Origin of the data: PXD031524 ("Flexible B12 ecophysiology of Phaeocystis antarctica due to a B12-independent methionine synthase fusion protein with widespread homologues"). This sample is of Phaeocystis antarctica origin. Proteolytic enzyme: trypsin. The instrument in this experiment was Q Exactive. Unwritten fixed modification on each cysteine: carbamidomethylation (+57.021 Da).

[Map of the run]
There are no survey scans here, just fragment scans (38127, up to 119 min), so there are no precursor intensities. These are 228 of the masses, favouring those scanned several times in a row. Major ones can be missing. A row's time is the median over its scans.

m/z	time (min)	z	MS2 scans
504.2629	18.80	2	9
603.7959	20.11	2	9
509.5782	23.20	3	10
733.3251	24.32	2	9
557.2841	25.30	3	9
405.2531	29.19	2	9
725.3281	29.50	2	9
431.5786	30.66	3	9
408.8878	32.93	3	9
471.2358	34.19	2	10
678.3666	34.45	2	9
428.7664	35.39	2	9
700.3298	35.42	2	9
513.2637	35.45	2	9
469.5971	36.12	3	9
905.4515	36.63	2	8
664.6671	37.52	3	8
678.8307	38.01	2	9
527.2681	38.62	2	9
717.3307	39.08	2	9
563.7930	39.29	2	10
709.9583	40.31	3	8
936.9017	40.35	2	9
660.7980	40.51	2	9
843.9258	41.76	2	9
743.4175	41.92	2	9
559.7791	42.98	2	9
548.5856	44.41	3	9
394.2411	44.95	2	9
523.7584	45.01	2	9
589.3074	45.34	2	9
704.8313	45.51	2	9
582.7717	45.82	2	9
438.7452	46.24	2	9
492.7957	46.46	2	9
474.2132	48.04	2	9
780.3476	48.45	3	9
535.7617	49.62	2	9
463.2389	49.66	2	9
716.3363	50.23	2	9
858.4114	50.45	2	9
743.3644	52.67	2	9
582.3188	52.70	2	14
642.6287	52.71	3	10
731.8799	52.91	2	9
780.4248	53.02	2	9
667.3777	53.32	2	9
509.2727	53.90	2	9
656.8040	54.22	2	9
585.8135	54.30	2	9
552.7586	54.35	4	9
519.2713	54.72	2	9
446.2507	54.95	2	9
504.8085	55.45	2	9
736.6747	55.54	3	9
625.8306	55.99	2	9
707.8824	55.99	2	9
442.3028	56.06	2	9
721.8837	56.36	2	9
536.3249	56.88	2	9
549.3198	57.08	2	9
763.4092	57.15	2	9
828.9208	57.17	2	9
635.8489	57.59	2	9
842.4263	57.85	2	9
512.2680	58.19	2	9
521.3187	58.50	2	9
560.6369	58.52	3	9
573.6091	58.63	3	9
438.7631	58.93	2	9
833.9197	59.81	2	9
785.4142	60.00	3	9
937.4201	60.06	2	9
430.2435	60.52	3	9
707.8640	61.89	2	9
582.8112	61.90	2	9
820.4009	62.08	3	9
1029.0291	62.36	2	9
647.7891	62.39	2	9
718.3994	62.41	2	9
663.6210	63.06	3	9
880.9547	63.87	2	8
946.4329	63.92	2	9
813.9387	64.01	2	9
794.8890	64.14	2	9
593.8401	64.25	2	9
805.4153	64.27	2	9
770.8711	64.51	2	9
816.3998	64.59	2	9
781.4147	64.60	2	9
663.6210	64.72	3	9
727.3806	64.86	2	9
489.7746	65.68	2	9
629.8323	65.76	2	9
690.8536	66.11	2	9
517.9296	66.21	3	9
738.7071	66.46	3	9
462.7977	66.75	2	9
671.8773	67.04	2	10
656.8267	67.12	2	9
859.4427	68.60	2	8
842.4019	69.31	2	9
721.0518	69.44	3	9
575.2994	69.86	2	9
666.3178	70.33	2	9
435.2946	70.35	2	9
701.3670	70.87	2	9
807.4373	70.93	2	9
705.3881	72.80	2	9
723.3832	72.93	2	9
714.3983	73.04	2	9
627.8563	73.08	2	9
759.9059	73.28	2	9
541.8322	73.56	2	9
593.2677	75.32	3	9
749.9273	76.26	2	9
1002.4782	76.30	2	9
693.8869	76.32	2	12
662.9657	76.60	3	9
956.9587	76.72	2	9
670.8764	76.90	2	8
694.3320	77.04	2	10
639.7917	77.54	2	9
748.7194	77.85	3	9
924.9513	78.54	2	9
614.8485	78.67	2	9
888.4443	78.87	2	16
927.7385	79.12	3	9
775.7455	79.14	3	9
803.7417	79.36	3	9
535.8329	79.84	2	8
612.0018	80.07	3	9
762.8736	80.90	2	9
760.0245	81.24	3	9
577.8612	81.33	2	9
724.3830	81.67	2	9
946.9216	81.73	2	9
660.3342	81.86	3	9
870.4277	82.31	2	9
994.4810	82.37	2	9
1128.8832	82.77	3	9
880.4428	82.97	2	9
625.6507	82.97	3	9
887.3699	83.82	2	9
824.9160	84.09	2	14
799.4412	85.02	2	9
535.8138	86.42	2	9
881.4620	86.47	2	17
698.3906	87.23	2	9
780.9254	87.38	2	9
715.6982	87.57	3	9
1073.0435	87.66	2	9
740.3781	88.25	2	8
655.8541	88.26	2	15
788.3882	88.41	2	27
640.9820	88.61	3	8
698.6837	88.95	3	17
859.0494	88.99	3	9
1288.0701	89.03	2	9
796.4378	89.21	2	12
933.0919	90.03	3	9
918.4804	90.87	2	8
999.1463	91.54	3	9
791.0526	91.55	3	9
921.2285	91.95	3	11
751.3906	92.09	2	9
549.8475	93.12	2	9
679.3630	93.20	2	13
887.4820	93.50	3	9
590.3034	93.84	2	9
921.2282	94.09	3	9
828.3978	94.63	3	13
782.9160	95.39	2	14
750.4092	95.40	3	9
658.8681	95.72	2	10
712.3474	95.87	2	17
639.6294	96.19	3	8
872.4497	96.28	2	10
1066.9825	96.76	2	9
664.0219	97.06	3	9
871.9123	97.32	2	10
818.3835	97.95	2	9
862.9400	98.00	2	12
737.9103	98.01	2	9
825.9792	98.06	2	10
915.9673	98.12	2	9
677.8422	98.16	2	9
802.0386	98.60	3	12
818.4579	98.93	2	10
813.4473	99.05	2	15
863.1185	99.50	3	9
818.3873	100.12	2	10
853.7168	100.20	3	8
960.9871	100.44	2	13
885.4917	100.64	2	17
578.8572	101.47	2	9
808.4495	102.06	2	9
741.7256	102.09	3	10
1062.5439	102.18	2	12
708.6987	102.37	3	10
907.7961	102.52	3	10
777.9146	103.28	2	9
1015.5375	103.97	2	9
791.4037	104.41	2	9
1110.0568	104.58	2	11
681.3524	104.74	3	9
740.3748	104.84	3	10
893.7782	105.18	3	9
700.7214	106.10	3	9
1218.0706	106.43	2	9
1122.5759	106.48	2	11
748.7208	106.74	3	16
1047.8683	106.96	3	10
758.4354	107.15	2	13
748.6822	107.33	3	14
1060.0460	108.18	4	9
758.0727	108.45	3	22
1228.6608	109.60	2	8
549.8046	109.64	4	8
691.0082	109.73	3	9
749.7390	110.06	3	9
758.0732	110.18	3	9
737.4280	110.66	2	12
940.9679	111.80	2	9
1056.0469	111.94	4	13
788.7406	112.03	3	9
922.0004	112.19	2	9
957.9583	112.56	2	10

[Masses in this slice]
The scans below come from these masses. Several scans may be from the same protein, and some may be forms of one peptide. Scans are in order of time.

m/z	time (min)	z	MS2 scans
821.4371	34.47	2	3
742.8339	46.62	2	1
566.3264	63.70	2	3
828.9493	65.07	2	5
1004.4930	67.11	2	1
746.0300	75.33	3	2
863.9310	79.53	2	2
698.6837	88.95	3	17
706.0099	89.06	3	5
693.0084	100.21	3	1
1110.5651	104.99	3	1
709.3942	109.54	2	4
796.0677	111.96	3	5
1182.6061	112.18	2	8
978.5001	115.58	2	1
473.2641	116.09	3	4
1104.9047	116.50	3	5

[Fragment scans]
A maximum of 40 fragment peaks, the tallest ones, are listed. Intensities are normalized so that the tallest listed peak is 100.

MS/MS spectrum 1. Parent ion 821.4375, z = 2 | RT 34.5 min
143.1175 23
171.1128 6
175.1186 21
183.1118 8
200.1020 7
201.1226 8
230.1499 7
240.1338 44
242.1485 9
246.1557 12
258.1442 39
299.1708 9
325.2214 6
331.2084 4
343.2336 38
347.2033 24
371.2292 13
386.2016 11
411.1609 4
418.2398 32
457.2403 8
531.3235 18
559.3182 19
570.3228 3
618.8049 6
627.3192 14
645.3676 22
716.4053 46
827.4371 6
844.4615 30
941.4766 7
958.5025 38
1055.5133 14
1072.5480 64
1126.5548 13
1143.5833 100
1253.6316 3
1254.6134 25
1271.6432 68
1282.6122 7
Top candidate: LSGIQANNQANLATAR [0.99]
Fragment assignments: y1 at 175.12; y2 at 246.16; y3 at 347.20; y4 at 418.24; y5 at 531.32; y6 at 645.37; y7 at 716.41; y8 at 844.46; y9 at 958.50; y10 at 1072.55; y11 at 1143.58; y12 at 1271.64; b2 at 201.12; b3 at 258.14; b4 at 371.23; b6 at 570.32; y8-17 at 827.44; y9-17 at 941.48; y10-17 at 1055.51; y11-17 at 1126.55; y12-18 at 1253.63; y12-17 at 1254.61; y12-18^2 at 627.32; b2-18 at 183.11; b3-18 at 240.13; a3 at 230.15; a4 at 343.23; internal GI-28 at 143.12; internal GI at 171.11; internal QA at 200.10; internal IQ at 242.15; internal GIQ at 299.17; internal SGIQ at 386.20

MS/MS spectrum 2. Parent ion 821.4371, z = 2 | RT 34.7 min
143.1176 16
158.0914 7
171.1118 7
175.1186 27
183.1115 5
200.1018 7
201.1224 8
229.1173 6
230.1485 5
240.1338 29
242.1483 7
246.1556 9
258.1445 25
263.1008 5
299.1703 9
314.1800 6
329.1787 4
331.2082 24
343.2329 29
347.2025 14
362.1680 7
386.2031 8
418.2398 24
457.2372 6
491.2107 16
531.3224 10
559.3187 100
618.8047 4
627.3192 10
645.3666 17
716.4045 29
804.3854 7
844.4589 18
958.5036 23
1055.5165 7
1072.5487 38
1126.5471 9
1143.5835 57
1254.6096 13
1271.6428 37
The same precursor as scan 1 and at about the same time. Recurring here: scan 1's y5, y6, y7, y8, y9, y10, y11 and y12.
Top candidate: LSGIQANNQANLATAR [0.99]
Fragment assignments: y1 at 175.12; y2 at 246.16; y3 at 347.20; y4 at 418.24; y5 at 531.32; y6 at 645.37; y7 at 716.40; y8 at 844.46; y9 at 958.50; y10 at 1072.55; y11 at 1143.58; y12 at 1271.64; b2 at 201.12; b3 at 258.14; y1-17 at 158.09; y10-17 at 1055.52; y11-17 at 1126.55; y12-17 at 1254.61; y12-18^2 at 627.32; b2-18 at 183.11; b3-18 at 240.13; a3 at 230.15; internal GI-28 at 143.12; internal GI at 171.11; internal QA at 200.10; internal IQ at 242.15; internal GIQ at 299.17; internal SGIQ at 386.20

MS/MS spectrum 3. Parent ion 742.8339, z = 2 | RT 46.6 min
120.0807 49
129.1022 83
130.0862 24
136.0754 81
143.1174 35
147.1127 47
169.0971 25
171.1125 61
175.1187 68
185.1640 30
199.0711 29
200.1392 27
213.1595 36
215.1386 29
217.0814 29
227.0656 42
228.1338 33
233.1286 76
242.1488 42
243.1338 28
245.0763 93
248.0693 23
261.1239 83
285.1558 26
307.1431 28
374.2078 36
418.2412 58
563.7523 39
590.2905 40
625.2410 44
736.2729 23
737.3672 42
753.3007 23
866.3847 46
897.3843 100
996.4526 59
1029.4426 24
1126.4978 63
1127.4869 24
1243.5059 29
Top candidate: LGASCVCFGDSGVR [0.99]
Fragment assignments: y1 at 175.12; y4 at 418.24; y6 at 590.29; y7 at 737.37; y8 at 897.38; y9 at 996.45; y11 at 1243.51; b2 at 171.11; b3 at 242.15; a2 at 143.12; imm. F at 120.08
Likely co-fragmented peptide: EDLPYIQCGTCK/2 at m/z 742.33, with y1 at 147.11; b2 at 245.08; y2 at 307.14; y5 at 625.24; y6 at 753.30; y7 at 866.38; y8 at 1029.44; y9 at 1126.50

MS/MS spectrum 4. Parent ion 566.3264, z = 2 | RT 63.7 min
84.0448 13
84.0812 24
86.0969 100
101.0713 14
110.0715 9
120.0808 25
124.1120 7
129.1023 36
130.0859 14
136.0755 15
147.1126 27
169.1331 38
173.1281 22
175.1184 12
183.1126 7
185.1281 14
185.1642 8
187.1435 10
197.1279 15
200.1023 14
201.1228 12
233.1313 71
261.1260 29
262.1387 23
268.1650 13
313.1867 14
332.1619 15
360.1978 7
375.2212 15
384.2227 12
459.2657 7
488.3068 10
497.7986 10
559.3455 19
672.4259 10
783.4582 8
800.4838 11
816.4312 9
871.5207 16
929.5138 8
Top candidate: M[Oxidation]LAQIALLDK [0.99]
Fragment assignments: y1 at 147.11; y2 at 262.14; y3 at 375.22; y4 at 488.31; y5 at 559.35; y6 at 672.43; y7 at 800.48; y8 at 871.52; b2 at 261.13; b3 at 332.16; y1-18 at 129.10; y1-17 at 130.09; y7-17 at 783.46; b2-64 at 197.13; b3-64 at 268.17; a2 at 233.13; internal LA at 185.13; internal AQ at 200.10; internal LAQ at 313.19; internal AQIA at 384.22; imm. Q-17 at 84.04; imm. K-17 at 84.08; imm. L/I at 86.10; imm. Q at 101.07

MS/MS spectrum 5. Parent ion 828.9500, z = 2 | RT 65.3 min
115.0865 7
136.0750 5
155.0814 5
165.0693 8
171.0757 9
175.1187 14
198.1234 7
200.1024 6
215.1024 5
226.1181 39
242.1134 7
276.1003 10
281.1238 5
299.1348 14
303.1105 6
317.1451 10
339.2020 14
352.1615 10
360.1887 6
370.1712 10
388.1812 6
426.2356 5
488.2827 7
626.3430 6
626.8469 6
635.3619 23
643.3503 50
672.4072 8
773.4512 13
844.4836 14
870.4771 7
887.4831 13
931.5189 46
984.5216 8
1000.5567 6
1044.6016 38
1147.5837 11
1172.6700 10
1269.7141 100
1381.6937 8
Top candidate: STAGAPQLSATALALER [0.99]
Fragment assignments: y1 at 175.12; y4 at 488.28; y6 at 672.41; y7 at 773.45; y8 at 844.48; y9 at 931.52; y10 at 1044.60; y11 at 1172.67; y12 at 1269.71; y12^2 at 635.36; b4 at 317.15; b5 at 388.18; y12-17^2 at 626.85; b2-18 at 171.08; b3-18 at 242.11; b4-18 at 299.13; b5-18 at 370.17; a5 at 360.19; internal PQ-28 at 198.12; internal AGA at 200.10; internal PQ at 226.12; internal PQL at 339.20; internal PQLS at 426.24

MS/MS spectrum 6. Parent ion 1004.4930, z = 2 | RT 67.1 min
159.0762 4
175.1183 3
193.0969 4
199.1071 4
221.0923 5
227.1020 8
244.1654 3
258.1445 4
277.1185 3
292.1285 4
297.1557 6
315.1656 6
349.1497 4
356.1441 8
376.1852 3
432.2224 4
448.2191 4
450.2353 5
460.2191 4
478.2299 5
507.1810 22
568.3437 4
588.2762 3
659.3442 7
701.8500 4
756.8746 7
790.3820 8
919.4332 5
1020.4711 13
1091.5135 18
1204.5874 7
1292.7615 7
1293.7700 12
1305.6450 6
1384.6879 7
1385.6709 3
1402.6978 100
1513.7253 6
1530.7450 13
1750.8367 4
Top candidate: SAVGYQPTLATEMGGLQER [0.99]
Fragment assignments: y1 at 175.12; y3 at 432.22; y6 at 659.34; y7 at 790.38; y8 at 919.43; y9 at 1020.47; y10 at 1091.51; y11 at 1204.59; y12 at 1305.65; y13 at 1402.70; y13^2 at 701.85; y14 at 1530.75; y16 at 1750.84; b2 at 159.08; b3 at 258.14; b4 at 315.17; b5 at 478.23; y13-18 at 1384.69; y13-17 at 1385.67; y14-17 at 1513.73; y14-18^2 at 756.87; b4-18 at 297.16; b5-18 at 460.22; b6-18 at 588.28; a5 at 450.24; internal GY-28 at 193.10; internal PT at 199.11; internal GY at 221.09; internal YQ at 292.13; internal GYQ at 349.15; internal VGYQ at 448.22

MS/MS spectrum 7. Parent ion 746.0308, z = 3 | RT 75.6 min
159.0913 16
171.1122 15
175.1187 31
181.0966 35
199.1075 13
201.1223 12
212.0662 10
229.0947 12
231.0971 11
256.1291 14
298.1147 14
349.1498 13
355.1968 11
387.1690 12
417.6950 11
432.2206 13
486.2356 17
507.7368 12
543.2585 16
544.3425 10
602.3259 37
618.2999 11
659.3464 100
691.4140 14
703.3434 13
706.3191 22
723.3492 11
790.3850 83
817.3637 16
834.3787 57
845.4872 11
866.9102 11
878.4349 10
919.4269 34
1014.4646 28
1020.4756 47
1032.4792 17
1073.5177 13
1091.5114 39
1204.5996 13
Against scan 6, this peptide measures about 228.10 Da heavier. Shared peaks include scan 6's y1, y3, y6, y7, y8, y9, y10 and y11. Shifted by that mass: that scan's b2 to 387.17 (b4 here), b3 to 486.24 (b5 here), b4 to 543.26 (b6 here), b5 to 706.32 (b7 here).
Top candidate: MPSAVGYQPTLATEMGGLQER [0.98]
Fragment assignments: y1 at 175.12; y3 at 432.22; y5 at 602.33; y6 at 659.35; y7 at 790.39; y8 at 919.43; y9 at 1020.48; y10 at 1091.51; y11 at 1204.60; b4 at 387.17; b5 at 486.24; b6 at 543.26; b7 at 706.32; b8 at 834.38; b10 at 1032.48; y16-18^2 at 866.91; b10-18 at 1014.46; internal AV at 171.11; internal PT-18 at 181.10; internal PT at 199.11; internal TE at 231.10; internal PSA at 256.13; internal GYQ at 349.15; internal PSAV at 355.20

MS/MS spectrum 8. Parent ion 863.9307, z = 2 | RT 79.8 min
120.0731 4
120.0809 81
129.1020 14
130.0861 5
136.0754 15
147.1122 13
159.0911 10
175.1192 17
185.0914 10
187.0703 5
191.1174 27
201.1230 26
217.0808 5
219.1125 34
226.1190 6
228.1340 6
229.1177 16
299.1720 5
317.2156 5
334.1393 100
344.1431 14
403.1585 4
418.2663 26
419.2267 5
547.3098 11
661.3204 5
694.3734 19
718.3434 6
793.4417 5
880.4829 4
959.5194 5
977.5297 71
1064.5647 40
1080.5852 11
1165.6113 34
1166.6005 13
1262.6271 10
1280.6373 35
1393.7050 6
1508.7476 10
Top candidate: FADLDTSPSVFETGIK [0.99]
Fragment assignments: y1 at 147.11; y3 at 317.22; y4 at 418.27; y5 at 547.31; y6 at 694.37; y7 at 793.44; y8 at 880.48; y9 at 977.53; y10 at 1064.56; y11 at 1165.61; y12 at 1280.64; y13 at 1393.71; y14 at 1508.75; b2 at 219.11; b3 at 334.14; y1-18 at 129.10; y1-17 at 130.09; y9-18 at 959.52; y12-18 at 1262.63; a2 at 191.12; internal SP at 185.09; internal AD at 187.07; internal DL-28 at 201.12; internal DT at 217.08; internal DL at 229.12; internal DLD at 344.14; internal PSVFET at 661.32; imm. F at 120.08

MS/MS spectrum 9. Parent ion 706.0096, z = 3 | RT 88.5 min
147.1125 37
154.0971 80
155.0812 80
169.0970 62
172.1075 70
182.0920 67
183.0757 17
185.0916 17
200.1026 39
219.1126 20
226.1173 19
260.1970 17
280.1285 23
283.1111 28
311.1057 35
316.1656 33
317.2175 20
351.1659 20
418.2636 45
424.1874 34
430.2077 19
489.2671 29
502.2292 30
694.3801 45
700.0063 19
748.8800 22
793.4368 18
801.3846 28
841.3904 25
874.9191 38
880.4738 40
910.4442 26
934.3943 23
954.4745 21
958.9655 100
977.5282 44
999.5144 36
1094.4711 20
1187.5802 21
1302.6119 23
Top candidate: unidentified

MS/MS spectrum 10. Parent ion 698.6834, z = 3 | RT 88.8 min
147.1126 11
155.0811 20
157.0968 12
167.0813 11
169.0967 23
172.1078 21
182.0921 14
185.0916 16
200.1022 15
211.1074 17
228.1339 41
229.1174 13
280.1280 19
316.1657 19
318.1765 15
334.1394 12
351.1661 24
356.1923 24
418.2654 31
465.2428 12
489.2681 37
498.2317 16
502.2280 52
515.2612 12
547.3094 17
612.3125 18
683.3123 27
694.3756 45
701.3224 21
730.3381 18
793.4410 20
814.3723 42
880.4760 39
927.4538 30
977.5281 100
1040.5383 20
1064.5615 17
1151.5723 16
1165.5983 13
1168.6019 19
Against scan 8, this peptide measures about 367.18 Da heavier. Recurring here: that scan's y4, y5, y6, y7, y8, y9, y10 and y11. Moved by the same mass: scan 8's b3 to 701.32 (b7 here).
Top candidate: QAPAFADLDTSPSVFETGIK [0.99]
Fragment assignments: y1 at 147.11; y4 at 418.27; y5 at 547.31; y6 at 694.38; y7 at 793.44; y8 at 880.48; y9 at 977.53; y9^2 at 489.27; y10 at 1064.56; y11 at 1165.60; b2 at 200.10; b5 at 515.26; b7 at 701.32; b2-18 at 182.09; b3-17 at 280.13; b4-17 at 351.17; b5-17 at 498.23; b7-18 at 683.31; a2 at 172.11; internal SP-28 at 157.10; internal SP-18 at 167.08; internal AP at 169.10; internal SP at 185.09; internal DL at 229.12; internal PAF at 316.17; internal FAD at 334.14; internal PAFAD at 502.23

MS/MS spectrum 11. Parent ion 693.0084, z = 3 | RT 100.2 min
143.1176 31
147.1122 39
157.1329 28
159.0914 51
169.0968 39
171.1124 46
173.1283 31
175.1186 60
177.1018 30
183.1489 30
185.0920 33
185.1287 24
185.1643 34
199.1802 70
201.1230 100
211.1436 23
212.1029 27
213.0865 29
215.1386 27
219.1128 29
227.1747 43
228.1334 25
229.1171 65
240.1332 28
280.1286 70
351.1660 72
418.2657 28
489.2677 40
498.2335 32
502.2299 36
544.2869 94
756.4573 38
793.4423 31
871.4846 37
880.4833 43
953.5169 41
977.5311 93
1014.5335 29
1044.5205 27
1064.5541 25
Relative to scan 10, this peptide measures about 17.03 Da lighter. Shared peaks include that scan's y1, y4, y7, y8, y9, y9^2 and y10. Moved by the same mass: scan 10's b5 to 498.23.
Top candidate: [Gln->pyro-Glu]-QAPAFADLDTSPSVFETGIK [0.90]
Fragment assignments: y1 at 147.11; y4 at 418.27; y7 at 793.44; y8 at 880.48; y9 at 977.53; y9^2 at 489.27; y10 at 1064.55; b3 at 280.13; b4 at 351.17; b5 at 498.23; y4-17^2 at 201.12; internal APA at 240.13; internal PAFAD at 502.23

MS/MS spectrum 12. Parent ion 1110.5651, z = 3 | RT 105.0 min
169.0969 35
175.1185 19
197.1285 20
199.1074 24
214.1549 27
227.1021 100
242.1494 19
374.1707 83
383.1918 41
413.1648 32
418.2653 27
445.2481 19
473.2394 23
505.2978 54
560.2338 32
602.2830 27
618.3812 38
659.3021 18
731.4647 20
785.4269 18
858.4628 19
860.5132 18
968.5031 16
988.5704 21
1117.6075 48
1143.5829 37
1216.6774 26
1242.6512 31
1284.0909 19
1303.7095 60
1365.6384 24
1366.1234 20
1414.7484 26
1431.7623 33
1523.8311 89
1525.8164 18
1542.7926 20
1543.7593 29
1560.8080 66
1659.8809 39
Top candidate: GIYPAVDPLDSTSTM[Oxidation]LQPAIVGEVHYAIAQR picked at isotope +1 [0.50] or GIYPAVDPLDSTSTM[Oxidation]LQ[Deamidated]PAIVGEVHYAIAQR [0.05]
The extra dalton could be deamidation or an isotope peak.
Fragment assignments, assuming the first: y1 at 175.12; y7 at 858.46; y10 at 1143.58; y11 at 1242.65; y14 at 1523.83

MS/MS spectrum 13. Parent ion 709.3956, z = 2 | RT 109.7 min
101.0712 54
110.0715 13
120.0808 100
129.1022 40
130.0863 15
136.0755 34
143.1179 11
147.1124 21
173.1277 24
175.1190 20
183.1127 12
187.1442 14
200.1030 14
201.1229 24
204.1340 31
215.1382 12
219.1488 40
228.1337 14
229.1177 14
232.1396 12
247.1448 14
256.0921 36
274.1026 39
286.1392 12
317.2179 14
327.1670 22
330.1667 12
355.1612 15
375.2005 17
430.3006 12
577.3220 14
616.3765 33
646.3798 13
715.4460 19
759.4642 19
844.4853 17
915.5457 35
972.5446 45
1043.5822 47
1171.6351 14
Top candidate: FVQAGAEVSALLGR [0.99]
Fragment assignments: y1 at 175.12; y2 at 232.14; y6 at 616.38; y7 at 715.45; y8 at 844.49; y10 at 972.54; y11 at 1043.58; y12 at 1171.64; b2 at 247.14; b3 at 375.20; y12-18^2 at 577.32; a2 at 219.15; internal QA at 200.10; internal EV-28 at 201.12; internal VQ at 228.13; internal EV at 229.12; imm. Q at 101.07; imm. F at 120.08
Likely co-fragmented peptide: GDTVEGVLSELLGK/2 at m/z 708.89, with y1 at 147.11; y2 at 204.13; b3 at 274.10; y3 at 317.22; y4 at 430.30; y6 at 646.38; y7 at 759.46; y9 at 915.55

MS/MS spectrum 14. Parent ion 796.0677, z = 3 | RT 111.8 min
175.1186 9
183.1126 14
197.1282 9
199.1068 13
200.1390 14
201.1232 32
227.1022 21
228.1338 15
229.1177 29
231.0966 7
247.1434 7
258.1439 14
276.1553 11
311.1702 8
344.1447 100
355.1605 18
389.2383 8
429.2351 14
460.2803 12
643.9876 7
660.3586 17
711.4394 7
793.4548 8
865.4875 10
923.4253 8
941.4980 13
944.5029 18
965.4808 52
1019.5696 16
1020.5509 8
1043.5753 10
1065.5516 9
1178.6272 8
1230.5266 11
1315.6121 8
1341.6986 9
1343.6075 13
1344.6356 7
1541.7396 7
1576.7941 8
Top candidate: LDDIPEQSFYLVGNLAEAIEK with a sodium ion in place of a proton (+21.982 Da); the site is not settled [0.90]
Fragment assignments: y2 at 276.16; y3 at 389.24; y4 at 460.28; y6 at 660.36; y9 at 944.50; y10 at 1043.58; y17^2 at 965.48; b2 at 229.12; b3 at 344.14; b10 at 1230.53; b11 at 1343.61; y2-18 at 258.14; a2 at 201.12; a11 at 1315.61; internal NL-28 at 200.14; internal NL at 228.13

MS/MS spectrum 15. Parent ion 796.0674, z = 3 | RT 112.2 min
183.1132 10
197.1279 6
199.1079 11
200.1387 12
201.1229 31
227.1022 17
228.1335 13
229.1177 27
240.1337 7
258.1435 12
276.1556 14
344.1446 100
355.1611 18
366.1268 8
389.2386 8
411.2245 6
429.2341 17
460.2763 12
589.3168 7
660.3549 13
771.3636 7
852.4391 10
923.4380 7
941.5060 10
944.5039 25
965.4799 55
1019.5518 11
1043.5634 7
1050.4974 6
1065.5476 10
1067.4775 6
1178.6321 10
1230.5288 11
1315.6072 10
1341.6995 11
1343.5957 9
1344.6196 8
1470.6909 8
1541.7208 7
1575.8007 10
The same neutral mass and time as scan 14, whose b11, y2, y3, y4, y6, y9, y10 and y17^2 recur. So this is probably the same peptide, though this scan can't settle it alone.
Top candidate: unassigned

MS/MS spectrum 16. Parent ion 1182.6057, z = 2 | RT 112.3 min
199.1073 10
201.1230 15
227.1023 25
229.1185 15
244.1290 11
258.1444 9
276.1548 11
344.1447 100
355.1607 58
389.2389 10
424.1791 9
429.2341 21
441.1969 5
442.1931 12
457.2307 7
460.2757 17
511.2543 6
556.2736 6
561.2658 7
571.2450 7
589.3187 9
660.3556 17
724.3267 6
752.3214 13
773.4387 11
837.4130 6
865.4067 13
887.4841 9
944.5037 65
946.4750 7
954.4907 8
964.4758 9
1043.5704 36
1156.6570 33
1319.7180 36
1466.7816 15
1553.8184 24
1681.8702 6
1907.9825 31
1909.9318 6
Relative to scan 14, the neutral mass is about 21.98 Da lighter. The peaks in common include that scan's b2, b3, y2, y3, y4, y6, y9 and y10. Moved by the same mass, divided by the ion's charge: scan 14's y17^2 to 954.49.
Top candidate: LDDIPEQSFYLVGNLAEAIEK [0.99]
Fragment assignments: y2 at 276.15; y3 at 389.24; y4 at 460.28; y5 at 589.32; y6 at 660.36; y7 at 773.44; y8 at 887.48; y9 at 944.50; y10 at 1043.57; y11 at 1156.66; y12 at 1319.72; y13 at 1466.78; y14 at 1553.82; y15 at 1681.87; y17 at 1907.98; y17^2 at 954.49; b2 at 229.12; b3 at 344.14; b4 at 457.23; y2-18 at 258.14; a2 at 201.12; a4 at 429.23; internal PE-28 at 199.11; internal PE at 227.10; internal PEQ at 355.16; internal DDIP at 441.20; internal PEQS at 442.19; internal SFYL at 511.25; internal PEQSFY at 752.32

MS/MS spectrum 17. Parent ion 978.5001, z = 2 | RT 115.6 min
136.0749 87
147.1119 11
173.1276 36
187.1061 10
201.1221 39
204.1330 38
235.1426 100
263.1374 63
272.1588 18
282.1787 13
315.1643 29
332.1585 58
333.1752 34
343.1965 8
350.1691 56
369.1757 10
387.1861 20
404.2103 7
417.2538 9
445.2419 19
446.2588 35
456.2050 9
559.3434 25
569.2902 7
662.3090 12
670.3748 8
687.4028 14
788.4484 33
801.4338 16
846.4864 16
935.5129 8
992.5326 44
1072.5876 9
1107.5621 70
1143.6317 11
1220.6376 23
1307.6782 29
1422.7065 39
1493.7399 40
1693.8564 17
Top candidate: YVSLADSIDGFTQLLEGK [0.99]
Fragment assignments: y1 at 147.11; y2 at 204.13; y3 at 333.18; y4 at 446.26; y5 at 559.34; y6 at 687.40; y7 at 788.45; y8 at 935.51; y9 at 992.53; y10 at 1107.56; y11 at 1220.64; y12 at 1307.68; y13 at 1422.71; y14 at 1493.74; y16 at 1693.86; b2 at 263.14; b3 at 350.17; y2-17 at 187.11; y3-18 at 315.16; y6-17 at 670.37; b3-18 at 332.16; b4-18 at 445.24; a2 at 235.14; internal SL-28 at 173.13; internal SL at 201.12; internal SLA at 272.16; internal TQL at 343.20; internal SLAD at 387.19; imm. Y at 136.07

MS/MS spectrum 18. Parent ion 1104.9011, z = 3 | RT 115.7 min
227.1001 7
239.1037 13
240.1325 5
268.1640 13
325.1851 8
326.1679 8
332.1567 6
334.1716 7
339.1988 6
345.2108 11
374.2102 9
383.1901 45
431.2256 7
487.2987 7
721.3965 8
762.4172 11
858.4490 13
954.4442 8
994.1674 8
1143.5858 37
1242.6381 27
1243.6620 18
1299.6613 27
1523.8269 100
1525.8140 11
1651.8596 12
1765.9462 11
Top candidate: GIYPAVDPLDSTSTMLQPAIVGEVHYAIAQR [0.90]
Fragment assignments: y3 at 374.21; y4 at 487.30; y6 at 721.40; y7 at 858.45; y10 at 1143.59; y11 at 1242.64; y14 at 1523.83; y14^2 at 762.42; y15 at 1651.86; b3 at 334.17; b4 at 431.23; internal PAV at 268.16; internal DPL at 326.17; internal YPA at 332.16; internal LQP at 339.20; internal PAVD at 383.19

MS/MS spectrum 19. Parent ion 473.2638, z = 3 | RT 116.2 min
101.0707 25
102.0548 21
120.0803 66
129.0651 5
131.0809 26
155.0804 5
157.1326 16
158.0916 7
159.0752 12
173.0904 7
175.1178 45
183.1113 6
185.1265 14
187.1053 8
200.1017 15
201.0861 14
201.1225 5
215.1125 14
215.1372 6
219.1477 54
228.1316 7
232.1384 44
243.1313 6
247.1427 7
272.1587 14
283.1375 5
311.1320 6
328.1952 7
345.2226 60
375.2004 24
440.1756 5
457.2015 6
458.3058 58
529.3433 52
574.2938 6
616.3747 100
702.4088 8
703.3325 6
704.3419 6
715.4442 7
The same neutral mass as scan 13, at another charge, but 6 min later. The peaks in common include scan 13's b2, b3, y1, y2, y6 and y7.
Top candidate: FVQAGAEVSALLGR [0.99]
Fragment assignments: y1 at 175.12; y2 at 232.14; y3 at 345.22; y4 at 458.31; y5 at 529.34; y6 at 616.37; y7 at 715.44; b2 at 247.14; b3 at 375.20; b6 at 574.29; b7 at 703.33; y1-17 at 158.09; y2-17 at 215.11; y3-17 at 328.20; a2 at 219.15; internal AG at 129.07; internal SA-28 at 131.08; internal AL-28 at 157.13; internal SA at 159.08; internal AE-28 at 173.09; internal AL at 185.13; internal VS at 187.11; internal QA at 200.10; internal AE at 201.09; internal VQ at 228.13; internal SAL at 272.16; imm. Q at 101.07; imm. E at 102.05; imm. F at 120.08

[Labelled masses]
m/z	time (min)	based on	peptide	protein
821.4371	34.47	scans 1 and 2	LSGIQANNQANLATAR	Uncharacterized protein (A0A7S0H9H3)
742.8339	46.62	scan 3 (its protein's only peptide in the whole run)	LGASCVCFGDSGVR	indole-3-glycerol-phosphate synthase (A0A7S0NGD6) (rests on one peptide)
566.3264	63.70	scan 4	M[Oxidation]LAQIALLDK	rpl20
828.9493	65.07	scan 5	STAGAPQLSATALALER	Uncharacterized protein (A0A7S0H9H3)
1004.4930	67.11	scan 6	SAVGYQPTLATEMGGLQER	atpB
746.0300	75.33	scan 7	MPSAVGYQPTLATEMGGLQER	atpB
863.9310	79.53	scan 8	FADLDTSPSVFETGIK	atpB
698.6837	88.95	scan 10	QAPAFADLDTSPSVFETGIK	atpB
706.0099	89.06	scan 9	not assigned	-
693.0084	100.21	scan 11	[Gln->pyro-Glu]-QAPAFADLDTSPSVFETGIK	atpB
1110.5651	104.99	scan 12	GIYPAVDPLDSTSTM[Oxidation]LQPAIVGEVHYAIAQR picked at isotope +1 (only a guess)	atpB, if the peptide is right
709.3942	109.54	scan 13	FVQAGAEVSALLGR	atpB
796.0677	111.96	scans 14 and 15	LDDIPEQSFYLVGNLAEAIEK plus a sodium ion in place of a proton (+21.982 Da), site not determined	atpB
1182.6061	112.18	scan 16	LDDIPEQSFYLVGNLAEAIEK	atpB
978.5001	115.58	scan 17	YVSLADSIDGFTQLLEGK	atpB
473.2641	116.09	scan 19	FVQAGAEVSALLGR	atpB
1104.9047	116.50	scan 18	GIYPAVDPLDSTSTMLQPAIVGEVHYAIAQR	atpB

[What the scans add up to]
- Scans 1, 2 and 5: 2 peptides of Uncharacterized protein (PANT1444_LOCUS3508, A0A7S0H9H3). These scans cover residues 6-21 and 170-186 of its 289 residues.
- Scans 6, 7, 8, 10, 11, 13, 14, 16, 17, 18 and 19: 8 peptides of ATP synthase subunit beta (atpB, G9FI98). These scans cover residues 119-138, 262-296, 344-374 and 432-470 of its 475 residues. Scan 12 may belong here too.